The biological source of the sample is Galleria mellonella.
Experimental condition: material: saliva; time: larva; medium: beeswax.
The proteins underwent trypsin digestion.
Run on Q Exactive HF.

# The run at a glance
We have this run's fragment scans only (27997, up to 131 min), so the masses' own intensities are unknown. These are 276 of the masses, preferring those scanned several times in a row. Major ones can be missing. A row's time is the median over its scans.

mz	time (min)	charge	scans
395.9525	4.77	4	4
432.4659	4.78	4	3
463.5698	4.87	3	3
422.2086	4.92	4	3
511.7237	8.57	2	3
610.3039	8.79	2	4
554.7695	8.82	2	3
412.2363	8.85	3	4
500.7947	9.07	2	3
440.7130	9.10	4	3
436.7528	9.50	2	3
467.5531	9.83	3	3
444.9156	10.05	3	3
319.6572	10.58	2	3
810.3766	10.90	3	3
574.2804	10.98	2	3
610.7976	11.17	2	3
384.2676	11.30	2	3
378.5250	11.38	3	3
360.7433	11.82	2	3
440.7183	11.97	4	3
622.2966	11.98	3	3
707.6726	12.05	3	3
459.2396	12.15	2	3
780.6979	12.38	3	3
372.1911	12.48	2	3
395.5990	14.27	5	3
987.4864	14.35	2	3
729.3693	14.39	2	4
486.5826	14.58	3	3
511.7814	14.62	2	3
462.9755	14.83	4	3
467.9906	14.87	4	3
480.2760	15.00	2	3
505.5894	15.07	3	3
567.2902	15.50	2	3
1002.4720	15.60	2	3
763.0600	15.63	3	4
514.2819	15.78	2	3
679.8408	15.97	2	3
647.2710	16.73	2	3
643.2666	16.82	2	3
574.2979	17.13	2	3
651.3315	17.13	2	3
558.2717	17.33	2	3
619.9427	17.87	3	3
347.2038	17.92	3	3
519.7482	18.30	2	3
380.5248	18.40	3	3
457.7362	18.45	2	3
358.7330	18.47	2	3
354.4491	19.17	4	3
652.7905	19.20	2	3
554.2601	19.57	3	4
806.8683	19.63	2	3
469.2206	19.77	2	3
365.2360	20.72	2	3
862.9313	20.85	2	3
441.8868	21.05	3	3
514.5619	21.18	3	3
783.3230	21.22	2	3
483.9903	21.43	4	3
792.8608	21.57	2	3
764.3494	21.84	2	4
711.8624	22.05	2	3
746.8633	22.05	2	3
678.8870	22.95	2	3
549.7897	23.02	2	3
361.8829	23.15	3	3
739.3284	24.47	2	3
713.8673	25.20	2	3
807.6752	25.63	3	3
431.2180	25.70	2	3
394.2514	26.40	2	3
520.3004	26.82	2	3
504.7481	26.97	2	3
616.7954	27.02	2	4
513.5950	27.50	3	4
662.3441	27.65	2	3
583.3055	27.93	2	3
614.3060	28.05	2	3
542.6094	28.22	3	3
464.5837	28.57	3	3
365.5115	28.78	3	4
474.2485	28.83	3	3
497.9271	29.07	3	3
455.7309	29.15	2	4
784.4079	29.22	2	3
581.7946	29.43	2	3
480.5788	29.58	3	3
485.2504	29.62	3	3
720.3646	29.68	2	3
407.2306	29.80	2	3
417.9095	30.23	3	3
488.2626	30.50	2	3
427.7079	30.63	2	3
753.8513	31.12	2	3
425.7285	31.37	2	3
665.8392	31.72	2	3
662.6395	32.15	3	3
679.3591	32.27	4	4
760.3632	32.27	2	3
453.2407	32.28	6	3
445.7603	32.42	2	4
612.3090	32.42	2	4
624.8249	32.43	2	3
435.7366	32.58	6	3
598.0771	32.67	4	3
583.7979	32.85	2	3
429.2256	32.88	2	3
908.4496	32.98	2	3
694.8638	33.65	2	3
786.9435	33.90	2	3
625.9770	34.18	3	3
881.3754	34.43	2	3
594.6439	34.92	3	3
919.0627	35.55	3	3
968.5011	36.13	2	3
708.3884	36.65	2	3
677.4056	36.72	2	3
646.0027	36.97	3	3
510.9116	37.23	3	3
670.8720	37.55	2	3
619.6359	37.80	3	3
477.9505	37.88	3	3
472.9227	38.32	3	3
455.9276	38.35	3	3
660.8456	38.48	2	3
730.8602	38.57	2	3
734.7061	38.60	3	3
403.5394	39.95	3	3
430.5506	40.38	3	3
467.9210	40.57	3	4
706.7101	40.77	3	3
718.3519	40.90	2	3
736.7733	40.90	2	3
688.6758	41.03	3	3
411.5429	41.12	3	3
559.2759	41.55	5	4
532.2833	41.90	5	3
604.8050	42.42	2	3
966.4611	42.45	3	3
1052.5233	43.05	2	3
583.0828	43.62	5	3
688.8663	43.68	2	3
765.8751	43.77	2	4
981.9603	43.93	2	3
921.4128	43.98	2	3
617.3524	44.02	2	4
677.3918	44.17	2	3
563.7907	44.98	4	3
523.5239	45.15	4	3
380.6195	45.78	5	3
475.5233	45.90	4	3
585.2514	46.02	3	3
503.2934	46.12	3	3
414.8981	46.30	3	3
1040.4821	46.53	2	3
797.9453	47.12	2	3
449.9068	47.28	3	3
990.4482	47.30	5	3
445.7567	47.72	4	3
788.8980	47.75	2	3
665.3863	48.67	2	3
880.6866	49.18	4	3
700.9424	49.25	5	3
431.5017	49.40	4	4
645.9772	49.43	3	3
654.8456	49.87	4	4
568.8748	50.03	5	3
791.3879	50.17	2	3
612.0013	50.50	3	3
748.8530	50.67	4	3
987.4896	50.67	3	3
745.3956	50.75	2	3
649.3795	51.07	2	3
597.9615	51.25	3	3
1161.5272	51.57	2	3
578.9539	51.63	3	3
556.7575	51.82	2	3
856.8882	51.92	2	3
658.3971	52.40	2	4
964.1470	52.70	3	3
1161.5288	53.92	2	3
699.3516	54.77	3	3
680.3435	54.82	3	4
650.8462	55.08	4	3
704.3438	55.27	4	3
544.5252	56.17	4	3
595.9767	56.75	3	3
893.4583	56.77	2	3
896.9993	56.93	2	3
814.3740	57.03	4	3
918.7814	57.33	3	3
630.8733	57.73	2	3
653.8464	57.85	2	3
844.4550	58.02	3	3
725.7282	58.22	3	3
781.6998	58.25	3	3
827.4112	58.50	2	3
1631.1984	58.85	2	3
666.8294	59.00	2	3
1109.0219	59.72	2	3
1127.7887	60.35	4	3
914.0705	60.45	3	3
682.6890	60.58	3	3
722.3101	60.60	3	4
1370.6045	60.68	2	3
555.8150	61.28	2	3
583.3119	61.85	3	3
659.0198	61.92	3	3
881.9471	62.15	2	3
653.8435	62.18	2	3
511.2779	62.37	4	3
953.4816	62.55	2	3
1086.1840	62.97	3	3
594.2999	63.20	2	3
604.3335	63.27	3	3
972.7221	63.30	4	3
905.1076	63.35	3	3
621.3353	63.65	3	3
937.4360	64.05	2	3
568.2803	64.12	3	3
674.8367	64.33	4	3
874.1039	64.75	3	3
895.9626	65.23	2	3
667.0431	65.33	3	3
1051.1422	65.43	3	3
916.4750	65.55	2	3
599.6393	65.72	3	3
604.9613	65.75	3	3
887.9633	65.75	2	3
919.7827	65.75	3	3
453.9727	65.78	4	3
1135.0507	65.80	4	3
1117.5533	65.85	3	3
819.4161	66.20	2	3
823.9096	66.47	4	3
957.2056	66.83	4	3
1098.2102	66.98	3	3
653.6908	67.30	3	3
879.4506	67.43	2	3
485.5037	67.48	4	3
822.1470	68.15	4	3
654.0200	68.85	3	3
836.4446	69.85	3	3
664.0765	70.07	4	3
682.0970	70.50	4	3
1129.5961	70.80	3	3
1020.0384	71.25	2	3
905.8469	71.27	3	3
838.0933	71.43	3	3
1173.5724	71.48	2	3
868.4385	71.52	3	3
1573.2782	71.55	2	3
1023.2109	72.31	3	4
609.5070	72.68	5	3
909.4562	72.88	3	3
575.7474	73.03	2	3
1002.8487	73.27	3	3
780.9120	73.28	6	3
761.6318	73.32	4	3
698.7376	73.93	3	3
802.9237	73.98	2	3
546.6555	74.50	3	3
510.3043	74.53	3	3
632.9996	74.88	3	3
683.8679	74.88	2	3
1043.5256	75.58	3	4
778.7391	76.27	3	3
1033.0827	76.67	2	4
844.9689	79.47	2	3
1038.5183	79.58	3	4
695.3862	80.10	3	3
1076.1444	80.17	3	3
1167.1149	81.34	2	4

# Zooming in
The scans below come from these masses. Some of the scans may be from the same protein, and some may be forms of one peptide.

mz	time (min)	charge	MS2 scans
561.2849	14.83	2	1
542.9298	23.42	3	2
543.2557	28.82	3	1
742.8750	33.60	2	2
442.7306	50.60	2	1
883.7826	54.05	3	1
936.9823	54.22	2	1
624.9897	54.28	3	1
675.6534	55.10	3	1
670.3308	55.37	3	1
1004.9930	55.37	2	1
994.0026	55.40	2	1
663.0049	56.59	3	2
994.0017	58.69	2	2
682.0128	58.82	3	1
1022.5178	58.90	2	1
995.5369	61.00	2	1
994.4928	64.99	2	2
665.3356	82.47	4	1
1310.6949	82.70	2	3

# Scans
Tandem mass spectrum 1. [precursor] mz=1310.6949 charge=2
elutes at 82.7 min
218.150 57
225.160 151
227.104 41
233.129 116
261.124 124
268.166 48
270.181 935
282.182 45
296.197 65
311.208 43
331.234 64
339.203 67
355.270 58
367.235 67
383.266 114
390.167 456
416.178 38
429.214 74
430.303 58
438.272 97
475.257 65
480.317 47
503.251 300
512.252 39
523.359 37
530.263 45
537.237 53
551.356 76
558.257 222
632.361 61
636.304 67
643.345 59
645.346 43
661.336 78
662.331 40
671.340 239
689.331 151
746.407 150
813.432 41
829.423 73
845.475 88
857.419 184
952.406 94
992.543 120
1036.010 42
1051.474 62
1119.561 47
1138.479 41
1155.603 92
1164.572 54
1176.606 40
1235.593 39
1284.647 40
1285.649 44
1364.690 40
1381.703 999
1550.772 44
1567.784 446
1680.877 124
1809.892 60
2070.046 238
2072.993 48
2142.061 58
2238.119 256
What it could be:
1. GIVLPAPYEIWPEYFVNSDVLAK [near certain]
From: Arylphorin-like (LOC113516215, A0ABM3N0F0)
Peak labels: 1381.703 -> y(12) | 270.181 -> b(3) | 390.167 -> int(PYE) | 1567.784 -> y(13) | 503.251 -> int(PYEI) | 2238.119 -> y(19) | 671.340 -> int(PAPYEI) | 558.257 -> int(PAPYE) | 689.331 -> int(PYEIW) | 746.407 -> y(7) | 1680.877 -> y(14) | 261.124 -> int(PY) | 992.543 -> y(9) | 233.129 -> int(PY-CO) | 383.266 -> b(4) | 1155.603 -> y(10) | 845.475 -> y(8) | 551.356 -> b(6) | 429.214 -> int(EIW) | 636.304 -> int(PEYFV) | 331.234 -> y(3) | 632.361 -> y(6) | 1809.892 -> y(15) | 355.270 -> a(4) | 430.303 -> y(4) | 218.150 -> y(2) | 537.237 -> int(PEYF) | 480.317 -> b(5) | 1119.561 -> y(19)²⁺ | 282.182 -> int(LPA) | 1285.649 -> y(11) M+1 | 227.104 -> int(PE) | 1284.647 -> y(11) | 416.178 -> int(VNSD) | 523.359 -> a(6)

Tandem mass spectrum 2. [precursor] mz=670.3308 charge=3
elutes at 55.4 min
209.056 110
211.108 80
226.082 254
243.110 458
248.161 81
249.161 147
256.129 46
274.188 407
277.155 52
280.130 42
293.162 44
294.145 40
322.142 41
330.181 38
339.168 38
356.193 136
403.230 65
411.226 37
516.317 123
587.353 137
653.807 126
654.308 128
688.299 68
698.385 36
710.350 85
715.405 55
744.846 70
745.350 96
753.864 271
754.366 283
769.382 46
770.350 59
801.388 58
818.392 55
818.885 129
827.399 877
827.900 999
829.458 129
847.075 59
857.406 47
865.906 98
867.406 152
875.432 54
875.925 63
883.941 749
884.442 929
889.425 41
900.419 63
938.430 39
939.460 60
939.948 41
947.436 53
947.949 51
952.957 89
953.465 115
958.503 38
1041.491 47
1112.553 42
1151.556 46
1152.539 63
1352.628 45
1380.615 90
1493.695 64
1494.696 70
What it could be:
1. NQIFSIYYENQALEVR with a sodium ion in place of a proton (+21.982 Da) (unlocalised) [very likely]
From: Arylphorin-like (LOC113516215, A0ABM3N0F0)
Peak labels: 827.900 -> y(13)²⁺ M+1 | 884.442 -> y(14)²⁺ M+1 | 827.399 -> y(13)²⁺ | 883.941 -> y(14)²⁺ | 243.110 -> b(2) | 274.188 -> y(2) | 754.366 -> y(12)²⁺ M+1 | 753.864 -> y(12)²⁺ | 226.082 -> b(2)-NH3 | 249.161 -> int(IY-CO) | 587.353 -> y(5) | 356.193 -> b(3) | 818.885 -> y(13)-NH3²⁺ | 829.458 -> y(7) | 654.308 -> y(10)²⁺ M+1 | 653.807 -> y(10)²⁺ | 516.317 -> y(4) | 745.350 -> y(12)-NH3²⁺ | 710.350 -> y(11)²⁺ | 403.230 -> y(3) | 939.460 -> y(15)-NH3²⁺ | 818.392 -> y(13)-H2O²⁺ | 715.405 -> y(6) | 875.432 -> y(14)-NH3²⁺ | 277.155 -> int(IY) | 339.168 -> b(3)-NH3 | 698.385 -> y(6)-NH3

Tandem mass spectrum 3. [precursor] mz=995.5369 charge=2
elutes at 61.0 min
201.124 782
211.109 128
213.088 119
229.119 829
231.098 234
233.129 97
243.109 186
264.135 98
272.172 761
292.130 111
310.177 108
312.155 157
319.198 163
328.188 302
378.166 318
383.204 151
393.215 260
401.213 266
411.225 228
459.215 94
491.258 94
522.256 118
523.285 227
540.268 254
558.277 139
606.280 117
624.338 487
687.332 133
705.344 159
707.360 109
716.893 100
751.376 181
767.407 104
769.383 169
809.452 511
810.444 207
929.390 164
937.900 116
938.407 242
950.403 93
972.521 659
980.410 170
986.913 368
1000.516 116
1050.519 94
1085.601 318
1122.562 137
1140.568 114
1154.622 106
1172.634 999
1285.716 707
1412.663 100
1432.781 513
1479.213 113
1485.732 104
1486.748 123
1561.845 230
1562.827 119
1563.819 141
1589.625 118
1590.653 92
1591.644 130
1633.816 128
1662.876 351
What it could be:
1. EVVTEFLSLYK(cam)TGFTAK [very likely]
From: Arylphorin-like (LOC113516215, A0ABM3N0F0)
Peak labels: 1172.634 -> y(10) | 229.119 -> b(2) | 201.124 -> a(2) | 1285.716 -> y(11) | 972.521 -> y(8) | 1432.781 -> y(12) | 809.452 -> y(7) | 624.338 -> y(6) | 1662.876 -> y(14) | 378.166 -> int(TEF) | 1085.601 -> y(9) | 328.188 -> b(3) | 540.268 -> b(5)-H2O | 231.098 -> int(TE) | 1561.845 -> y(13) | 411.225 -> b(4)-H2O | 523.285 -> y(5) | 319.198 -> y(3) | 705.344 -> b(6) | 558.277 -> b(5) | 687.332 -> b(6)-H2O | 211.109 -> b(2)-H2O | 213.088 -> int(TE-H2O) | 310.177 -> b(3)-H2O | 1154.622 -> y(10)-H2O | 716.893 -> y(12)²⁺ | 491.258 -> int(K(cam)TGF)

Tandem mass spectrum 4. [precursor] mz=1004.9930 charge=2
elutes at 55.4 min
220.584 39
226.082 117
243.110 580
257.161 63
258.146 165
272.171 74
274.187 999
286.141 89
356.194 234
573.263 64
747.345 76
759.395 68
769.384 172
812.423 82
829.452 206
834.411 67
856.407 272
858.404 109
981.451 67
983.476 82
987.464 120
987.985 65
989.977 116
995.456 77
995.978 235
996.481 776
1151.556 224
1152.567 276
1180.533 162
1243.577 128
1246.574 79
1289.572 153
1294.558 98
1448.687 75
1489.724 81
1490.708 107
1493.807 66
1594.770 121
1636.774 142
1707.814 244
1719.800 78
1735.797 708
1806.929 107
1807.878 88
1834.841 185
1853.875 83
What it could be:
1. NQIFSIYYENQALEVR with a sodium ion in place of a proton (+21.982 Da); the site is not settled [toss-up]
From: Arylphorin-like (LOC113516215, A0ABM3N0F0), if the peptide is right
Peak labels: 274.187 -> y(2) | 996.481 -> parent-NH3²⁺ | 1735.797 -> b(14) | 243.110 -> b(2) | 995.978 -> parent-H2O²⁺ | 356.194 -> b(3) | 829.452 -> y(7) | 1834.841 -> b(15) | 1180.533 -> b(9) | 1289.572 -> y(10)-NH3 | 1636.774 -> y(13)-NH3 | 226.082 -> b(2)-NH3 | 1294.558 -> b(10) | 812.423 -> y(7)-NH3 | 573.263 -> b(5)-NH3 | 257.161 -> y(2)-NH3

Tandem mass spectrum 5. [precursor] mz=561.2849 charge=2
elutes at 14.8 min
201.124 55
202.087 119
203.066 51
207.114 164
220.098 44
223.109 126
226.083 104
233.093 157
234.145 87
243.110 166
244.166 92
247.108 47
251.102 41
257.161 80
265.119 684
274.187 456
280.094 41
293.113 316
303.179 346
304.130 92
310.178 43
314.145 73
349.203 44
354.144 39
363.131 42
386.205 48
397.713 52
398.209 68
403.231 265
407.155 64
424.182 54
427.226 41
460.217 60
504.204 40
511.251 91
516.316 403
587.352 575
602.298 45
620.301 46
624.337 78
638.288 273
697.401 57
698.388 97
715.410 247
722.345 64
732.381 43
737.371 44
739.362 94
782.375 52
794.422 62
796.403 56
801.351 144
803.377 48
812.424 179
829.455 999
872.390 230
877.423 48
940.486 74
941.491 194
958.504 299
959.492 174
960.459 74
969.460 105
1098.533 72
Against scan 2, this peptide measures about 887.42 Da lighter. The peaks in common include scan 2's y(2), y(3), y(4), y(5), y(6) and y(7).
What it could be:
1. YENQALEVR [near certain]
From: Arylphorin-like (LOC113516215, A0ABM3N0F0)
Peak labels: 829.455 -> y(7) | 265.119 -> a(2) | 587.352 -> y(5) | 274.187 -> y(2) | 516.316 -> y(4) | 293.113 -> b(2) | 958.504 -> y(8) | 403.231 -> y(3) | 715.410 -> y(6) | 812.424 -> y(7)-NH3 | 243.110 -> int(NQ) | 698.388 -> y(6)-NH3 | 257.161 -> y(2)-NH3 | 940.486 -> y(8)-H2O | 314.145 -> int(NQA) | 407.155 -> b(3) | 697.401 -> y(6)-H2O | 386.205 -> y(3)-NH3 | 349.203 -> y(6)-H2O²⁺

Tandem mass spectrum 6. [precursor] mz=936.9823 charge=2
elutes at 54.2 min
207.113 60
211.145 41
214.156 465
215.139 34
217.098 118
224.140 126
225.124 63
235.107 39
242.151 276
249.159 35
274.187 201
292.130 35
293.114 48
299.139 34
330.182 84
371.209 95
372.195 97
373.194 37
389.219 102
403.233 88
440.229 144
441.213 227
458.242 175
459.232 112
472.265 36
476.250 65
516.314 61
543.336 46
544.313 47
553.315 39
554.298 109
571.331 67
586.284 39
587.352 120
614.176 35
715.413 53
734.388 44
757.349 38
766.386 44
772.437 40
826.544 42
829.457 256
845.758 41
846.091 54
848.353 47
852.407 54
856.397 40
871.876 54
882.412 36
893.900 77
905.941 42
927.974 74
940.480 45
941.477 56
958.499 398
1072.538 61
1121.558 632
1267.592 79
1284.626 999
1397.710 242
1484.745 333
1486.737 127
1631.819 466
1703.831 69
Against scan 5, this peptide measures about 751.39 Da heavier. Recurring here: scan 5's y(2), y(3), y(4), y(5), y(6), y(7) and y(8).
What it could be:
1. QIFSIYYENQALEVR [near certain]
From: Arylphorin-like (LOC113516215, A0ABM3N0F0)
Peak labels: 1284.626 -> y(10) | 1121.558 -> y(9) | 1631.819 -> y(13) | 214.156 -> a(2) | 958.499 -> y(8) | 1484.745 -> y(12) | 242.151 -> b(2) | 829.457 -> y(7) | 1397.710 -> y(11) | 274.187 -> y(2) | 458.242 -> b(4)-H2O | 224.140 -> b(2)-H2O | 587.352 -> y(5) | 217.098 -> int(FS-H2O) | 389.219 -> b(3) | 372.195 -> b(3)-NH3 | 371.209 -> b(3)-H2O | 403.233 -> y(3) | 1267.592 -> y(10)-NH3 | 927.974 -> parent-H2O²⁺ | 571.331 -> b(5)-H2O | 476.250 -> b(4) | 225.124 -> b(2)-NH3 | 516.314 -> y(4) | 207.113 -> int(FS-CO) | 941.477 -> y(8)-NH3 | 715.413 -> y(6) | 293.114 -> int(YE) | 940.480 -> y(8)-H2O | 734.388 -> b(6)-H2O | 235.107 -> int(FS)

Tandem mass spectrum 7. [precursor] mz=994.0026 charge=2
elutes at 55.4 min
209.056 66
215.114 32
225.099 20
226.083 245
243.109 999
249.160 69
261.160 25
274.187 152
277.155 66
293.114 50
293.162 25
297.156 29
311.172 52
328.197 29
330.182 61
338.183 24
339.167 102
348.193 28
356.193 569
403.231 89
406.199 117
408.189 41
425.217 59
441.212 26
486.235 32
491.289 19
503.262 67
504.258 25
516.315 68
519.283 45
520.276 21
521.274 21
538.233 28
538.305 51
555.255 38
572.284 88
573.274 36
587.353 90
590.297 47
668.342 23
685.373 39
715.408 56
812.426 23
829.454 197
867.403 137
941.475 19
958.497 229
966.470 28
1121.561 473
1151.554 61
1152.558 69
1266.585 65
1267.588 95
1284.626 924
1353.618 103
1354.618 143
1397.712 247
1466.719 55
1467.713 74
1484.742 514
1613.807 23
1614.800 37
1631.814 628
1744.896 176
Against scan 2, the neutral mass is about 21.98 Da lighter. Shared peaks include that scan's b(2), b(3), y(2), y(3), y(4), y(5), y(6) and y(7).
What it could be:
1. NQIFSIYYENQALEVR [near certain]
From: Arylphorin-like (LOC113516215, A0ABM3N0F0)
Peak labels: 243.109 -> b(2) | 1284.626 -> y(10) | 1631.814 -> y(13) | 356.193 -> b(3) | 1484.742 -> y(12) | 1121.561 -> y(9) | 1397.712 -> y(11) | 226.083 -> b(2)-NH3 | 958.497 -> y(8) | 829.454 -> y(7) | 1744.896 -> y(14) | 274.187 -> y(2) | 339.167 -> b(3)-NH3 | 1267.588 -> y(10)-NH3 | 587.353 -> y(5) | 403.231 -> y(3) | 572.284 -> b(5)-H2O | 1467.713 -> y(12)-NH3 | 249.160 -> int(IY-CO) | 516.315 -> y(4) | 503.262 -> b(4) | 277.155 -> int(IY) | 330.182 -> int(IFS-H2O) | 715.408 -> y(6) | 1466.719 -> y(12)-H2O | 293.114 -> int(YE) | 590.297 -> b(5) | 685.373 -> b(6)-H2O | 1614.800 -> y(13)-H2O M+1 | 573.274 -> b(5)-NH3 | 215.114 -> a(2) | 486.235 -> b(4)-NH3 | 328.197 -> a(3) | 348.193 -> int(IFS) | 261.160 -> int(IF) | 338.183 -> b(3)-H2O | 812.426 -> y(7)-NH3 | 1613.807 -> y(13)-H2O | 225.099 -> b(2)-H2O | 941.475 -> y(8)-NH3

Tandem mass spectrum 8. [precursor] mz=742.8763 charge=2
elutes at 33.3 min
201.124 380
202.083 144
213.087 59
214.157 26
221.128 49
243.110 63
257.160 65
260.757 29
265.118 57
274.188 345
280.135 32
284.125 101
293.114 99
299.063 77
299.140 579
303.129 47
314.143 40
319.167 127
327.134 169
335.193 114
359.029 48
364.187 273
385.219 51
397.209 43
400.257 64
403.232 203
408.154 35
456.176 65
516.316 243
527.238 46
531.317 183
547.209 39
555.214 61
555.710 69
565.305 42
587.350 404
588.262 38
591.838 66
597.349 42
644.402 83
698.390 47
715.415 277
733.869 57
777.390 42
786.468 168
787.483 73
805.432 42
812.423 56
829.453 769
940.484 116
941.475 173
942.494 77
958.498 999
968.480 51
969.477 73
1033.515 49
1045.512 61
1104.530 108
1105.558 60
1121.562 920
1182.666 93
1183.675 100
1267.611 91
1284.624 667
Relative to scan 5, this peptide measures about 363.18 Da heavier. Shared peaks include that scan's y(2), y(3), y(4), y(5), y(6), y(7) and y(8).
What it could be:
1. SIYYENQALEVR [near certain]
From: Arylphorin-like (LOC113516215, A0ABM3N0F0)
Peak labels: 958.498 -> y(8) | 1121.562 -> y(9) | 829.453 -> y(7) | 1284.624 -> y(10) | 299.140 -> int(YY-CO) | 587.350 -> y(5) | 201.124 -> b(2) | 274.188 -> y(2) | 715.415 -> y(6) | 364.187 -> b(3) | 516.316 -> y(4) | 403.232 -> y(3) | 941.475 -> y(8)-NH3 | 327.134 -> int(YY) | 940.484 -> y(8)-H2O | 1104.530 -> y(9)-NH3 | 293.114 -> int(YE) | 257.160 -> y(2)-NH3 | 456.176 -> int(YYE) | 243.110 -> int(NQ) | 733.869 -> parent-H2O²⁺ | 265.118 -> int(YE-CO) | 812.423 -> y(7)-NH3 | 385.219 -> y(3)-H2O | 698.390 -> y(6)-NH3

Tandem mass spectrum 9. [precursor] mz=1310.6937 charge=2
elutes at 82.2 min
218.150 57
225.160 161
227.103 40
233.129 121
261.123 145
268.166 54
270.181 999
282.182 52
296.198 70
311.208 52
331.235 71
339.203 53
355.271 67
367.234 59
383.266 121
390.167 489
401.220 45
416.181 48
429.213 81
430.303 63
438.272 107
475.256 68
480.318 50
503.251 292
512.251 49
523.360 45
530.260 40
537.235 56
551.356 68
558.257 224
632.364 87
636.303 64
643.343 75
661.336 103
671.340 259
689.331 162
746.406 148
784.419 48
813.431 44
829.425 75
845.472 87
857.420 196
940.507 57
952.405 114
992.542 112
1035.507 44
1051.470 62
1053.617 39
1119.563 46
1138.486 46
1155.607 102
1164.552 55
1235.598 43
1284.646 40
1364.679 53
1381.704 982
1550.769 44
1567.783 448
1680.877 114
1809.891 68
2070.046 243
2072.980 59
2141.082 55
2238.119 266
The same precursor as scan 1. Shared peaks include that scan's y(9), y(10), y(11), y(12), y(13), y(14), y(19) and y(19)²⁺.
What it could be:
1. GIVLPAPYEIWPEYFVNSDVLAK [near certain]
From: Arylphorin-like (LOC113516215, A0ABM3N0F0)
Peak labels: 270.181 -> b(3) | 1381.704 -> y(12) | 390.167 -> int(PYE) | 1567.783 -> y(13) | 503.251 -> int(PYEI) | 2238.119 -> y(19) | 671.340 -> int(PAPYEI) | 2070.046 -> y(17) | 558.257 -> int(PAPYE) | 689.331 -> int(PYEIW) | 746.406 -> y(7) | 261.123 -> int(PY) | 233.129 -> int(PY-CO) | 383.266 -> b(4) | 1680.877 -> y(14) | 992.542 -> y(9) | 1155.607 -> y(10) | 632.364 -> y(6) | 845.472 -> y(8) | 429.213 -> int(EIW) | 331.235 -> y(3) | 551.356 -> b(6) | 355.271 -> a(4) | 636.303 -> int(PEYFV) | 430.303 -> y(4) | 218.150 -> y(2) | 940.507 -> b(9) | 537.235 -> int(PEYF) | 2141.082 -> y(18) | 1364.679 -> y(12)-NH3 | 282.182 -> int(LPA) | 480.318 -> b(5) | 416.181 -> int(VNSD) | 1119.563 -> y(19)²⁺ | 523.360 -> a(6) | 1550.769 -> y(13)-NH3 | 1035.507 -> y(17)²⁺ | 1284.646 -> y(11) | 227.103 -> int(PE)

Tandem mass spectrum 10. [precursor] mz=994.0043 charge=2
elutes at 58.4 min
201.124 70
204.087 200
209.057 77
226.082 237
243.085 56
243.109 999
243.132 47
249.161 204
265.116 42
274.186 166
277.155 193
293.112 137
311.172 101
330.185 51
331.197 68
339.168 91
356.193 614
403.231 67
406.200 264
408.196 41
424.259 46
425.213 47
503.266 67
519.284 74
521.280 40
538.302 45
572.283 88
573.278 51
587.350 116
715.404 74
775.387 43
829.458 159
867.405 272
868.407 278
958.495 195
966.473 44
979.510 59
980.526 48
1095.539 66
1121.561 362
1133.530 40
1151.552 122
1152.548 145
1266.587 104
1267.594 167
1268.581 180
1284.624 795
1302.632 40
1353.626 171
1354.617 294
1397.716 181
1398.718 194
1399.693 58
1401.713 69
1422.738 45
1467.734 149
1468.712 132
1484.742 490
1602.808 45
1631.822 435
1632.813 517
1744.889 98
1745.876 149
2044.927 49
Same precursor as scan 7, but 3 min later. Shared peaks include that scan's y(7), y(8), y(9), y(10), y(11), y(12), y(13) and y(14).
What it could be:
1. NQIFSIYYENQALEVR [near certain]
From: Arylphorin-like (LOC113516215, A0ABM3N0F0)
Peak labels: 243.109 -> b(2) | 1284.624 -> y(10) | 356.193 -> b(3) | 1632.813 -> y(13) M+1 | 1484.742 -> y(12) | 1631.822 -> y(13) | 1121.561 -> y(9) | 226.082 -> b(2)-NH3 | 249.161 -> int(IY-CO) | 958.495 -> y(8) | 1398.718 -> y(11) M+1 | 277.155 -> int(IY) | 1397.716 -> y(11) | 1267.594 -> y(10)-NH3 | 274.186 -> y(2) | 829.458 -> y(7) | 1467.734 -> y(12)-NH3 | 293.112 -> int(YE) | 587.350 -> y(5) | 1744.889 -> y(14) | 339.168 -> b(3)-NH3 | 572.283 -> b(5)-H2O | 715.404 -> y(6) | 201.124 -> int(SI) | 503.266 -> b(4) | 403.231 -> y(3) | 573.278 -> b(5)-NH3 | 243.132 -> int(LE) | 265.116 -> int(YE-CO)

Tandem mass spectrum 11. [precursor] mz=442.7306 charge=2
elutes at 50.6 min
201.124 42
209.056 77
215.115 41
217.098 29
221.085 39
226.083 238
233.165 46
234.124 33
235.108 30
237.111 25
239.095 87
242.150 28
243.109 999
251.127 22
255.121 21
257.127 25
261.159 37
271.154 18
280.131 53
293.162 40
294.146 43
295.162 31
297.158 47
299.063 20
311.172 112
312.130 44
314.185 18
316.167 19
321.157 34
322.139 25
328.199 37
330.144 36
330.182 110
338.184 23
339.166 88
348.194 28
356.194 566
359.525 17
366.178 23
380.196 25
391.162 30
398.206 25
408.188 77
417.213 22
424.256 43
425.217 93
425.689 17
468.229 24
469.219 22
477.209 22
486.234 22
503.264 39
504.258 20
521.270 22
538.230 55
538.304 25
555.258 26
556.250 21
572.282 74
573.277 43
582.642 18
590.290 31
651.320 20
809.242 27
Relative to scan 7, the neutral mass is about 1102.54 Da lighter. Recurring here: that scan's b(2), b(3), b(4) and b(5). Moved by the same mass: that scan's y(11) to 295.162 (y(2) here).
What it could be:
1. NQIFSIY [likely]
From: Arylphorin-like (LOC113516215, A0ABM3N0F0), if the peptide is right
Peak labels: 243.109 -> b(2) | 356.194 -> b(3) | 226.083 -> b(2)-NH3 | 330.182 -> int(IFS-H2O) | 339.166 -> b(3)-NH3 | 572.282 -> b(5)-H2O | 233.165 -> int(IF-CO) | 573.277 -> b(5)-NH3 | 201.124 -> int(SI) | 215.115 -> a(2) | 503.264 -> b(4) | 261.159 -> int(IF) | 328.199 -> a(3) | 590.290 -> b(5) | 295.162 -> y(2) | 235.108 -> int(FS) | 217.098 -> int(FS-H2O) | 348.194 -> int(IFS) | 242.150 -> int(QI) | 338.184 -> b(3)-H2O | 486.234 -> b(4)-NH3

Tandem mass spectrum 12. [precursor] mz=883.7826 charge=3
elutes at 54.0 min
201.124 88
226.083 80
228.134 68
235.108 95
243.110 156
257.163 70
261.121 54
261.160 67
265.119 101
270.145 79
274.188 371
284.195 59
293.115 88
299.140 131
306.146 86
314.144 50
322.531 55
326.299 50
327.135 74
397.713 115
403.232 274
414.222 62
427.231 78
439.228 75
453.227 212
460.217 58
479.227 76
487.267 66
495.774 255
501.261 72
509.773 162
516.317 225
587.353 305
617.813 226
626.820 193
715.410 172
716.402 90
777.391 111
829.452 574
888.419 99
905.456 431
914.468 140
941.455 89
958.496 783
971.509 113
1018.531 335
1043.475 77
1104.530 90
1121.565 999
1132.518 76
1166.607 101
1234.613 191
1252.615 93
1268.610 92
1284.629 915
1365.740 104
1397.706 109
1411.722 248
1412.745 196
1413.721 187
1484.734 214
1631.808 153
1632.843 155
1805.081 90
Compared with scan 10, the neutral mass is about 662.33 Da heavier. Recurring here: scan 10's y(6), y(7), y(8), y(9), y(10), y(11), y(12) and y(13). Moved by the same mass: that scan's b(2) to 905.456 (b(8) here), b(3) to 1018.531 (b(9) here).
What it could be:
1. TGFTAK(cam)NQIFSIYYENQALEVR [likely]
From: Arylphorin-like (LOC113516215, A0ABM3N0F0), if the peptide is right
Peak labels: 1121.565 -> y(9) | 1284.629 -> y(10) | 958.496 -> y(8) | 829.452 -> y(7) | 905.456 -> b(8) | 274.188 -> y(2) | 1018.531 -> b(9) | 587.353 -> y(5) | 403.232 -> y(3) | 617.813 -> b(11)-H2O²⁺ | 516.317 -> y(4) | 1484.734 -> y(12) | 453.227 -> b(8)²⁺ | 626.820 -> b(11)²⁺ | 1234.613 -> b(11)-H2O | 715.410 -> y(6) | 509.773 -> b(9)²⁺ | 243.110 -> int(NQ) | 1631.808 -> y(13) | 299.140 -> int(YY-CO) | 777.391 -> b(7) | 1397.706 -> y(11) | 265.119 -> int(YE-CO) | 888.419 -> b(8)-NH3 | 235.108 -> int(FS) | 1104.530 -> y(9)-NH3 | 201.124 -> int(SI) | 293.115 -> int(YE) | 306.146 -> b(3) | 427.231 -> int(NQAL) | 327.135 -> int(YY) | 501.261 -> b(9)-NH3²⁺ | 257.163 -> y(2)-NH3 | 261.160 -> int(IF) | 460.217 -> b(5)-H2O | 314.144 -> int(NQA)

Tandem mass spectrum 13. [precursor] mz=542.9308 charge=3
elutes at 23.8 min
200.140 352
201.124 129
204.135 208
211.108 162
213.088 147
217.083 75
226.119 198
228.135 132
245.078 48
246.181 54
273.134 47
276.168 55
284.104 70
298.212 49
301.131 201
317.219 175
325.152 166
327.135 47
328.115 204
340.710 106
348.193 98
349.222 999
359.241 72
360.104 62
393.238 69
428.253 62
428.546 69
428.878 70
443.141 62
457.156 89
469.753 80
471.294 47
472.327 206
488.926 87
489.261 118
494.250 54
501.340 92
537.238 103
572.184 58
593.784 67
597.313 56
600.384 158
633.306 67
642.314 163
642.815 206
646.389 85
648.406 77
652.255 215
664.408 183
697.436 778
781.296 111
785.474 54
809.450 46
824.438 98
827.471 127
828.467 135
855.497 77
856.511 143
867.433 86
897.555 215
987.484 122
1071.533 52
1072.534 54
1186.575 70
What it could be:
1. QVDPDDEYYK(cam)IGK [likely]
From: Arylphorin-like (LOC113516215, A0ABM3N0F0), if the peptide is right
Peak labels: 200.140 -> a(2) | 652.255 -> b(6)-H2O | 204.135 -> y(2) | 642.815 -> y(10)²⁺ | 328.115 -> int(DPD) | 317.219 -> y(3) | 325.152 -> b(3)-H2O | 211.108 -> b(2)-NH3 | 828.467 -> y(6) | 228.135 -> b(2) | 781.296 -> b(7)-H2O | 537.238 -> b(5)-H2O | 457.156 -> int(PDDE) | 428.878 -> y(10)³⁺ | 360.104 -> int(DDE) | 443.141 -> int(DPDD) | 1072.534 -> y(8)

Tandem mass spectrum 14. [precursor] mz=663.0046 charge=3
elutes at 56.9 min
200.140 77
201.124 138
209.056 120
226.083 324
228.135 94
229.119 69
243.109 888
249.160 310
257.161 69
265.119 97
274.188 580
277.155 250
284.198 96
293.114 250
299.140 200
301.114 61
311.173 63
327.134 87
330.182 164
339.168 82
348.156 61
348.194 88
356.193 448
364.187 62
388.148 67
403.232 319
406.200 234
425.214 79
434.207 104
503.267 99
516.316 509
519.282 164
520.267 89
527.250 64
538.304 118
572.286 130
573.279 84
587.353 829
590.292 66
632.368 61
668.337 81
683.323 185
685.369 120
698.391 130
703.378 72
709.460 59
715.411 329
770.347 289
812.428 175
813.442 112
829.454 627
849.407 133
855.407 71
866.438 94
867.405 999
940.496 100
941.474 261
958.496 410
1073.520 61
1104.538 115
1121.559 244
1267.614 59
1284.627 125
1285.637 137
The same neutral mass as scan 7, in a different charge state. Recurring here: that scan's y(3), y(4), y(5), y(6), y(7), y(8), y(9) and y(10).
What it could be:
1. NQIFSIYYENQALEVR [near certain]
From: Arylphorin-like (LOC113516215, A0ABM3N0F0)
Peak labels: 243.109 -> b(2) | 587.353 -> y(5) | 829.454 -> y(7) | 274.188 -> y(2) | 516.316 -> y(4) | 356.193 -> b(3) | 958.496 -> y(8) | 715.411 -> y(6) | 226.083 -> b(2)-NH3 | 403.232 -> y(3) | 249.160 -> int(IY-CO) | 941.474 -> y(8)-NH3 | 277.155 -> int(IY) | 293.114 -> int(YE) | 1121.559 -> y(9) | 299.140 -> int(YY-CO) | 812.428 -> y(7)-NH3 | 330.182 -> int(IFS-H2O) | 201.124 -> int(SI) | 1285.637 -> y(10) M+1 | 849.407 -> b(7)-NH3 | 572.286 -> b(5)-H2O | 698.391 -> y(6)-NH3 | 1284.627 -> y(10) | 685.369 -> b(6)-H2O | 1104.538 -> y(9)-NH3 | 940.496 -> y(8)-H2O | 503.267 -> b(4) | 265.119 -> int(YE-CO) | 866.438 -> b(7) | 348.194 -> int(IFS) | 327.134 -> int(YY) | 339.168 -> b(3)-NH3 | 703.378 -> b(6) | 257.161 -> y(2)-NH3 | 229.119 -> int(EV) | 590.292 -> b(5) | 527.250 -> int(SIYY) | 364.187 -> int(SIY)

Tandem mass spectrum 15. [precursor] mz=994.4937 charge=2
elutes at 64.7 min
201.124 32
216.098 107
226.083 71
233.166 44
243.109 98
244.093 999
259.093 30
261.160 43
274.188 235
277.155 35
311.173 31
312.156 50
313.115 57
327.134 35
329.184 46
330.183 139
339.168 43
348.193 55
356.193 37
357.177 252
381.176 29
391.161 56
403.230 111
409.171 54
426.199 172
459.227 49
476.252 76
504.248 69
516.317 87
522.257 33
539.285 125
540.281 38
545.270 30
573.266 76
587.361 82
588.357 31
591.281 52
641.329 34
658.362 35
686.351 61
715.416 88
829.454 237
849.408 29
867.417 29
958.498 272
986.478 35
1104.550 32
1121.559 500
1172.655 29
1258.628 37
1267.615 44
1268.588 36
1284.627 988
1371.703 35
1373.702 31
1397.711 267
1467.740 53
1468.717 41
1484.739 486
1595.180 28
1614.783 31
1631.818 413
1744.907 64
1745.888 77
Relative to scan 10, this peptide measures about 0.98 Da heavier. The peaks in common include that scan's y(7), y(8), y(9), y(10), y(11), y(12), y(13) and y(14). Moved by the same mass: that scan's b(2) to 244.093, b(3) to 357.177, b(4) to 504.248.
What it could be:
1. N(deam)QIFSIYYENQALEVR [very likely]
2. NQ(deam)IFSIYYENQALEVR [long shot]
Localization is not certain.
From: Arylphorin-like (LOC113516215, A0ABM3N0F0)
Peak labels for the first candidate: 244.093 -> b(2) | 1284.627 -> y(10) | 1121.559 -> y(9) | 1484.739 -> y(12) | 1631.818 -> y(13) | 958.498 -> y(8) | 1397.711 -> y(11) | 357.177 -> b(3) | 829.454 -> y(7) | 274.188 -> y(2) | 330.183 -> int(IFS-H2O) | 403.230 -> y(3) | 216.098 -> a(2) | 243.109 -> int(NQ) | 715.416 -> y(6) | 516.317 -> y(4) | 587.361 -> y(5) | 476.252 -> a(4) | 573.266 -> b(5)-H2O | 226.083 -> b(2)-H2O | 504.248 -> b(4) | 1744.907 -> y(14) | 686.351 -> b(6)-H2O | 348.193 -> int(IFS) | 1467.740 -> y(12)-NH3 | 591.281 -> b(5) | 329.184 -> a(3) | 1267.615 -> y(10)-NH3 | 233.166 -> int(IF-CO) | 261.160 -> int(IF) | 339.168 -> b(3)-H2O | 277.155 -> int(IY) | 327.134 -> int(YY) | 201.124 -> int(SI) | 1104.550 -> y(9)-NH3 | 1614.783 -> y(13)-NH3 | 867.417 -> b(7) | 849.408 -> b(7)-H2O

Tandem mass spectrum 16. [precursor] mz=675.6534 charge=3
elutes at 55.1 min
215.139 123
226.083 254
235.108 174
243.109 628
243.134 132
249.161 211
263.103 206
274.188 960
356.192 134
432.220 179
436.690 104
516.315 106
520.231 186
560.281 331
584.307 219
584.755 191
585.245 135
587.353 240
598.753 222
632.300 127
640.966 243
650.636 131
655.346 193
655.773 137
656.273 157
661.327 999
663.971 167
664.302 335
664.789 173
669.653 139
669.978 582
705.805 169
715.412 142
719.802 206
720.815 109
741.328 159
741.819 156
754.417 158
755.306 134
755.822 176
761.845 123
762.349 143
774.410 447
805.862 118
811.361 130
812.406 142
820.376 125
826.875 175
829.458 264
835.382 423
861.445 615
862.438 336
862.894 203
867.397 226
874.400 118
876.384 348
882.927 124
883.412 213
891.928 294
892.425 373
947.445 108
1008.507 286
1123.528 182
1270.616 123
Relative to scan 10, this peptide measures about 37.94 Da heavier. Recurring here: that scan's b(2), b(3), y(2), y(5), y(6) and y(7).
What it could be:
1. NQIFSIYYENQALEVR with a calcium ion in place of two protons (+37.947 Da) (unlocalised) [very likely]
From: Arylphorin-like (LOC113516215, A0ABM3N0F0)
Peak labels: 274.188 -> y(2) | 243.109 -> b(2) | 669.978 -> parent-NH3³⁺ | 835.382 -> y(13)²⁺ | 892.425 -> y(14)²⁺ M+1 | 891.928 -> y(14)²⁺ | 829.458 -> y(7) | 226.083 -> b(2)-NH3 | 587.353 -> y(5) | 883.412 -> y(14)-NH3²⁺ | 826.875 -> y(13)-NH3²⁺ | 762.349 -> y(12)²⁺ M+1 | 715.412 -> y(6) | 669.653 -> parent-H2O³⁺ | 356.192 -> b(3) | 761.845 -> y(12)²⁺ | 947.445 -> y(15)-NH3²⁺ | 516.315 -> y(4)

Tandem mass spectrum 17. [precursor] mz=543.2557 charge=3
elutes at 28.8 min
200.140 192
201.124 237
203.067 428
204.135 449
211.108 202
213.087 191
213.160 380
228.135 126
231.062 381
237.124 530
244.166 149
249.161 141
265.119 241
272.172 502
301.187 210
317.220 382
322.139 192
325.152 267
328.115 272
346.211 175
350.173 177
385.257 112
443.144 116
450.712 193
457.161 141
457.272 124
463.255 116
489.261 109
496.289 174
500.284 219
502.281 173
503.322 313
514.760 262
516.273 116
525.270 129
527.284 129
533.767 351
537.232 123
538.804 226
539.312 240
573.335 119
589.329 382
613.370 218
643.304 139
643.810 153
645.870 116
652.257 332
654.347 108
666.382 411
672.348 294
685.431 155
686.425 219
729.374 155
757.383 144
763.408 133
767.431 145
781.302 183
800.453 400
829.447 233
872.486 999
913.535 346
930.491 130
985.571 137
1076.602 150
What it could be:
1. QVDPDDEYYK(cm)IGK [likely]
From: Arylphorin-like (LOC113516215, A0ABM3N0F0), if the peptide is right
Peak labels: 204.135 -> y(2) | 666.382 -> y(5) | 317.220 -> y(3) | 652.257 -> b(6)-H2O | 503.322 -> y(4) | 328.115 -> int(DPD) | 325.152 -> b(3)-H2O | 829.447 -> y(6) | 211.108 -> b(2)-NH3 | 200.140 -> a(2) | 781.302 -> b(7)-H2O | 643.810 -> y(10)²⁺ M+1 | 457.161 -> int(PDDE) | 643.304 -> y(10)²⁺ | 228.135 -> b(2) | 537.232 -> b(5)-H2O | 443.144 -> int(DPDD) | 463.255 -> int(YK(cm)I)

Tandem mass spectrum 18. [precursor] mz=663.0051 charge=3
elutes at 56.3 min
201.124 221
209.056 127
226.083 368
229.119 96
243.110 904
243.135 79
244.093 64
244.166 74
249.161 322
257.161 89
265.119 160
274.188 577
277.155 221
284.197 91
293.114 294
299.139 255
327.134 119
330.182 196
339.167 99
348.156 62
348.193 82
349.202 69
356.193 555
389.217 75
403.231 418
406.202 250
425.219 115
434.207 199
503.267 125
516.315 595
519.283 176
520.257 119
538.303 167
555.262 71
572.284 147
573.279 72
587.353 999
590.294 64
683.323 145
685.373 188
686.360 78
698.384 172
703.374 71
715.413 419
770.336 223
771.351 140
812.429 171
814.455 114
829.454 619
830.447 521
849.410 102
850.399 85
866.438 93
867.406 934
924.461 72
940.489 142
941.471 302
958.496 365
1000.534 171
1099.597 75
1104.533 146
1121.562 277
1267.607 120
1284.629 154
The same neutral mass as scan 10, at another charge, but 2 min earlier. The peaks in common include that scan's y(2), y(3), y(5), y(6), y(7), y(8), y(9) and y(10).
What it could be:
1. NQIFSIYYENQALEVR [near certain]
From: Arylphorin-like (LOC113516215, A0ABM3N0F0)
Peak labels: 587.353 -> y(5) | 243.110 -> b(2) | 829.454 -> y(7) | 516.315 -> y(4) | 274.188 -> y(2) | 356.193 -> b(3) | 715.413 -> y(6) | 403.231 -> y(3) | 226.083 -> b(2)-NH3 | 958.496 -> y(8) | 249.161 -> int(IY-CO) | 941.471 -> y(8)-NH3 | 293.114 -> int(YE) | 1121.562 -> y(9) | 299.139 -> int(YY-CO) | 201.124 -> int(SI) | 277.155 -> int(IY) | 330.182 -> int(IFS-H2O) | 685.373 -> b(6)-H2O | 698.384 -> y(6)-NH3 | 812.429 -> y(7)-NH3 | 265.119 -> int(YE-CO) | 1284.629 -> y(10) | 572.284 -> b(5)-H2O | 1104.533 -> y(9)-NH3 | 940.489 -> y(8)-H2O | 503.267 -> b(4) | 1267.607 -> y(10)-NH3 | 327.134 -> int(YY) | 849.410 -> b(7)-NH3 | 339.167 -> b(3)-NH3 | 229.119 -> int(EV) | 866.438 -> b(7) | 257.161 -> y(2)-NH3 | 348.193 -> int(IFS) | 243.135 -> int(LE) | 686.360 -> b(6)-NH3 | 389.217 -> int(QIF) | 703.374 -> b(6) | 349.202 -> y(6)-H2O²⁺ | 590.294 -> b(5) | 244.093 -> int(EN)

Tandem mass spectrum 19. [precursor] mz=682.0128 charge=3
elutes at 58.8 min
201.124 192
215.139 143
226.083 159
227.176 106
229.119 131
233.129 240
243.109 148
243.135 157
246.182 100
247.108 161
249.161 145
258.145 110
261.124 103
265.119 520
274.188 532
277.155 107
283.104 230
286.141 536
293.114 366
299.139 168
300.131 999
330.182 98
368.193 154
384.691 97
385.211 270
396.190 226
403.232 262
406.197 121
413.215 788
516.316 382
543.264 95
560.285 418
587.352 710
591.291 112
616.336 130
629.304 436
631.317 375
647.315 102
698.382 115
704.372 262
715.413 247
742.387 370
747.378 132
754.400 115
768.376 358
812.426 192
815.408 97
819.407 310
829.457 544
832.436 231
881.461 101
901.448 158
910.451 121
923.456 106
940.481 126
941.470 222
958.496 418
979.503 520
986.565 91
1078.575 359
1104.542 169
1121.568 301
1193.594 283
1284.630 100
Relative to scan 10, this peptide measures about 57.02 Da heavier. The peaks in common include scan 10's y(2), y(3), y(5), y(6), y(7), y(8), y(9) and y(10). Shifted by that mass: that scan's b(2) to 300.131, b(3) to 413.215, b(4) to 560.285.
What it could be:
1. (cam)-NQIFSIYYENQALEVR [likely]
From: Arylphorin-like (LOC113516215, A0ABM3N0F0), if the peptide is right
Peak labels: 300.131 -> b(2) | 413.215 -> b(3) | 587.352 -> y(5) | 829.457 -> y(7) | 274.188 -> y(2) | 265.119 -> int(YE-CO) | 629.304 -> b(5)-H2O | 560.285 -> b(4) | 958.496 -> y(8) | 516.316 -> y(4) | 742.387 -> b(6)-H2O | 293.114 -> int(YE) | 1121.568 -> y(9) | 403.232 -> y(3) | 715.413 -> y(6) | 283.104 -> b(2)-NH3 | 396.190 -> b(3)-NH3 | 941.470 -> y(8)-NH3 | 201.124 -> int(SI) | 812.426 -> y(7)-NH3 | 1104.542 -> y(9)-NH3 | 243.135 -> int(LE) | 243.109 -> int(NQ) | 249.161 -> int(IY-CO) | 215.139 -> int(LE-CO) | 229.119 -> int(EV) | 940.481 -> y(8)-H2O | 698.382 -> y(6)-NH3 | 277.155 -> int(IY) | 923.456 -> b(7) | 647.315 -> b(5) | 1284.630 -> y(10) | 543.264 -> b(4)-NH3

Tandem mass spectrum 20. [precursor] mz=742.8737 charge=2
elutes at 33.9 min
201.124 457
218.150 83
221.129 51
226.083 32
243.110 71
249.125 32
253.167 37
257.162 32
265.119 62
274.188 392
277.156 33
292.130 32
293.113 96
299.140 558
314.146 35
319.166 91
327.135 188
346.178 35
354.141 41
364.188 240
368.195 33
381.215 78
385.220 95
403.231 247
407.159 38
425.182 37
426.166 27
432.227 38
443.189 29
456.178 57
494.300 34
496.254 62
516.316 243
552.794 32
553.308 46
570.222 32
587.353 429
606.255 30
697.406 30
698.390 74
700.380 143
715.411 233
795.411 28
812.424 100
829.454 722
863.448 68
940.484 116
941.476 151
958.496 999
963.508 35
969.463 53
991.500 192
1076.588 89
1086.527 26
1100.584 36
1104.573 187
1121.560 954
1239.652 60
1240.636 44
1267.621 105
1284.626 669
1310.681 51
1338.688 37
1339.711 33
The same precursor as scan 8. The peaks in common include that scan's y(3), y(4), y(5), y(6), y(7), y(8), y(9) and y(10).
What it could be:
1. SIYYENQALEVR [near certain]
From: Arylphorin-like (LOC113516215, A0ABM3N0F0)
Peak labels: 958.496 -> y(8) | 1121.560 -> y(9) | 829.454 -> y(7) | 1284.626 -> y(10) | 299.140 -> int(YY-CO) | 201.124 -> b(2) | 587.353 -> y(5) | 274.188 -> y(2) | 403.231 -> y(3) | 516.316 -> y(4) | 364.188 -> b(3) | 715.411 -> y(6) | 327.135 -> int(YY) | 941.476 -> y(8)-NH3 | 940.484 -> y(8)-H2O | 812.424 -> y(7)-NH3 | 293.113 -> int(YE) | 385.220 -> y(3)-H2O | 698.390 -> y(6)-NH3 | 243.110 -> int(NQ) | 265.119 -> int(YE-CO) | 456.178 -> int(YYE) | 407.159 -> int(YEN) | 314.146 -> int(NQA) | 346.178 -> b(3)-H2O | 277.156 -> int(IY) | 570.222 -> int(YYEN) | 257.162 -> y(2)-NH3 | 697.406 -> y(6)-H2O | 443.189 -> int(ENQA)

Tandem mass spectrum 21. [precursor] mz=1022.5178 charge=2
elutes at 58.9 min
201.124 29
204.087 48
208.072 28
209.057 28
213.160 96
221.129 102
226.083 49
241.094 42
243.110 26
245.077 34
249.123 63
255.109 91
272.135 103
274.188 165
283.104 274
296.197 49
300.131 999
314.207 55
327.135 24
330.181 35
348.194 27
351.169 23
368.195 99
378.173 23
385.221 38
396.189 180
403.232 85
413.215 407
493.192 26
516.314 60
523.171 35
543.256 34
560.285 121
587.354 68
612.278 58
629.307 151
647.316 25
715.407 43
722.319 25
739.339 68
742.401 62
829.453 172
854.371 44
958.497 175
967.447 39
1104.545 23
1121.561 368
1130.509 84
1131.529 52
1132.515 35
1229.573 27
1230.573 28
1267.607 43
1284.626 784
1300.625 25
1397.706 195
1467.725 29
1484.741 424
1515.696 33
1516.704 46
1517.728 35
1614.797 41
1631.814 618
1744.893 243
Relative to scan 10, the neutral mass is about 57.03 Da heavier. The peaks in common include that scan's y(7), y(8), y(9), y(10), y(11), y(12), y(13) and y(14). Moved by the same mass: scan 10's b(2) to 300.131, b(3) to 413.215, b(4) to 560.285.
What it could be:
1. (cam)-NQIFSIYYENQALEVR [likely]
From: Arylphorin-like (LOC113516215, A0ABM3N0F0), if the peptide is right
Peak labels: 300.131 -> b(2) | 1284.626 -> y(10) | 1631.814 -> y(13) | 1484.741 -> y(12) | 413.215 -> b(3) | 1121.561 -> y(9) | 283.104 -> b(2)-NH3 | 1744.893 -> y(14) | 1397.706 -> y(11) | 396.189 -> b(3)-NH3 | 958.497 -> y(8) | 829.453 -> y(7) | 274.188 -> y(2) | 629.307 -> b(5)-H2O | 560.285 -> b(4) | 272.135 -> a(2) | 403.232 -> y(3) | 587.354 -> y(5) | 516.314 -> y(4) | 1267.607 -> y(10)-NH3 | 715.407 -> y(6) | 1614.797 -> y(13)-NH3 | 385.221 -> a(3) | 330.181 -> int(IFS-H2O) | 543.256 -> b(4)-NH3 | 1467.725 -> y(12)-NH3 | 201.124 -> int(SI) | 348.194 -> int(IFS) | 243.110 -> int(NQ) | 647.316 -> b(5) | 327.135 -> int(YY)

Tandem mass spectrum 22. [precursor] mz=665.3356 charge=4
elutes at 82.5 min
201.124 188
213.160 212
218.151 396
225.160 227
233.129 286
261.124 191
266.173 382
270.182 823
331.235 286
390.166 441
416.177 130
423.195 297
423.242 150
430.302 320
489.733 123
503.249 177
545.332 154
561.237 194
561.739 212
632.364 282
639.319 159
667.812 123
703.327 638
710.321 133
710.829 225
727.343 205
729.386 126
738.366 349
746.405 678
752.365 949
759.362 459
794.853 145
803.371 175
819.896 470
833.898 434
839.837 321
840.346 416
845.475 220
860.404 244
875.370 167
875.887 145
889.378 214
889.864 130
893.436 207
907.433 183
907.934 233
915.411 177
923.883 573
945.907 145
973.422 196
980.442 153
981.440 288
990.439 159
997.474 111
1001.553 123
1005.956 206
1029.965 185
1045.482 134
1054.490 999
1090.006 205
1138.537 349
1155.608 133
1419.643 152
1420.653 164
Compared with scan 1, this peptide measures about 37.94 Da heavier. Shared peaks include that scan's b(3), y(2), y(3), y(4), y(6), y(7), y(8) and y(10). Shifted by that mass, divided by the ion's charge: that scan's y(12) to 1419.643, y(19)²⁺ to 1138.537.
What it could be:
1. GIVLPAPYEIWPEYFVNSDVLAK and a calcium ion in place of two protons (+37.947 Da), position not fixed by the fragments [very likely]
From: Arylphorin-like (LOC113516215, A0ABM3N0F0)
Peak labels: 1054.490 -> y(17)²⁺ | 270.182 -> b(3) | 746.405 -> y(7) | 390.166 -> int(PYE) | 218.151 -> y(2) | 1138.537 -> y(19)²⁺ | 430.302 -> y(4) | 331.235 -> y(3) | 632.364 -> y(6) | 710.829 -> y(12)²⁺ M+1 | 845.475 -> y(8) | 1005.956 -> y(16)²⁺ | 1090.006 -> y(18)²⁺ | 201.124 -> y(2)-NH3 | 503.249 -> int(PYEI) | 803.371 -> y(13)²⁺ | 1420.653 -> y(12) M+1 | 545.332 -> y(5) | 1419.643 -> y(12) | 423.242 -> y(8)²⁺ | 794.853 -> y(13)-NH3²⁺ | 1045.482 -> y(17)-H2O²⁺ | 1155.608 -> y(10) | 710.321 -> y(12)²⁺ | 416.177 -> int(VNSD) | 729.386 -> y(7)-NH3

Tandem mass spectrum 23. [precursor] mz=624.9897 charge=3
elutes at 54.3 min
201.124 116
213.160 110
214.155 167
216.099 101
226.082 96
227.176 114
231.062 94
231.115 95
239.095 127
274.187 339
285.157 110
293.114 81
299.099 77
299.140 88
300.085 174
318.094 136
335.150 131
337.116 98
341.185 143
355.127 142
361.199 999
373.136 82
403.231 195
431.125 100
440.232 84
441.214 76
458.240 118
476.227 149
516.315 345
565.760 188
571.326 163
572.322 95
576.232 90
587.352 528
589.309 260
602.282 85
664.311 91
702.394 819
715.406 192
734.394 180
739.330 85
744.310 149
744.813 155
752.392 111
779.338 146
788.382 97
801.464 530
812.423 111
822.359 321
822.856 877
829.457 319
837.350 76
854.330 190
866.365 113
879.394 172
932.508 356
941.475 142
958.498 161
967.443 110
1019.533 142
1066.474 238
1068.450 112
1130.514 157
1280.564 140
The same neutral mass as scan 6, at another charge and at about the same time. Shared peaks include scan 6's y(2), y(3), y(4), y(5), y(6), y(7) and y(8).
What it could be:
1. QIFSIYYENQALEVR [near certain]
From: Arylphorin-like (LOC113516215, A0ABM3N0F0)
Peak labels: 587.352 -> y(5) | 516.315 -> y(4) | 274.187 -> y(2) | 829.457 -> y(7) | 403.231 -> y(3) | 715.406 -> y(6) | 734.394 -> b(6)-H2O | 214.155 -> a(2) | 571.326 -> b(5)-H2O | 958.498 -> y(8) | 941.475 -> y(8)-NH3 | 458.240 -> b(4)-H2O | 812.423 -> y(7)-NH3 | 752.392 -> b(6)

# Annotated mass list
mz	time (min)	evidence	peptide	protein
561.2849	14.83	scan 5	YENQALEVR	Arylphorin-like (A0ABM3N0F0)
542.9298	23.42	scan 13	QVDPDDEYYK(cam)IGK (uncertain)	Arylphorin-like (A0ABM3N0F0), if the peptide is right
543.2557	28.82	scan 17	QVDPDDEYYK(cm)IGK (uncertain)	Arylphorin-like (A0ABM3N0F0), if the peptide is right
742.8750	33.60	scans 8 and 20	SIYYENQALEVR	Arylphorin-like (A0ABM3N0F0)
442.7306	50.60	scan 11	NQIFSIY (uncertain)	Arylphorin-like (A0ABM3N0F0), if the peptide is right
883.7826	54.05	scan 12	TGFTAK(cam)NQIFSIYYENQALEVR (uncertain)	Arylphorin-like (A0ABM3N0F0), if the peptide is right
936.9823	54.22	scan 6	QIFSIYYENQALEVR	Arylphorin-like (A0ABM3N0F0)
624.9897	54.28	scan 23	QIFSIYYENQALEVR	Arylphorin-like (A0ABM3N0F0)
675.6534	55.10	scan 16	NQIFSIYYENQALEVR plus a calcium ion in place of two protons (+37.947 Da), site not determined	Arylphorin-like (A0ABM3N0F0)
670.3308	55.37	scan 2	NQIFSIYYENQALEVR and a sodium ion in place of a proton (+21.982 Da), position not fixed by the fragments	Arylphorin-like (A0ABM3N0F0)
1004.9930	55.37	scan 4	NQIFSIYYENQALEVR + a sodium ion in place of a proton (+21.982 Da) (site open) (only a guess)	Arylphorin-like (A0ABM3N0F0), if the peptide is right
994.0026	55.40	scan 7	NQIFSIYYENQALEVR	Arylphorin-like (A0ABM3N0F0)
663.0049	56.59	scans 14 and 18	NQIFSIYYENQALEVR	Arylphorin-like (A0ABM3N0F0)
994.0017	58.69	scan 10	NQIFSIYYENQALEVR	Arylphorin-like (A0ABM3N0F0)
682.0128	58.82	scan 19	(cam)-NQIFSIYYENQALEVR (uncertain)	Arylphorin-like (A0ABM3N0F0), if the peptide is right
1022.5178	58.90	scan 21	(cam)-NQIFSIYYENQALEVR (uncertain)	Arylphorin-like (A0ABM3N0F0), if the peptide is right
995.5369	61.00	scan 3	EVVTEFLSLYK(cam)TGFTAK	Arylphorin-like (A0ABM3N0F0)
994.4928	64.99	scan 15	N(deam)QIFSIYYENQALEVR (site uncertain)	Arylphorin-like (A0ABM3N0F0)
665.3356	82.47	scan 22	GIVLPAPYEIWPEYFVNSDVLAK, carrying a calcium ion in place of two protons (+37.947 Da) at an undetermined site	Arylphorin-like (A0ABM3N0F0)
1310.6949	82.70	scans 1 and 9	GIVLPAPYEIWPEYFVNSDVLAK	Arylphorin-like (A0ABM3N0F0)

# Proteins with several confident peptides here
- Scans 1, 2, 3, 5, 6, 7, 8, 9, 10, 14, 15, 16, 18, 20, 22 and 23: 6 peptides of Arylphorin-like (LOC113516215, A0ABM3N0F0). These scans cover residues 77-109 and 156-178 of its 700 residues. Scans 4, 11, 12, 13, 17, 19 and 21 may belong here too.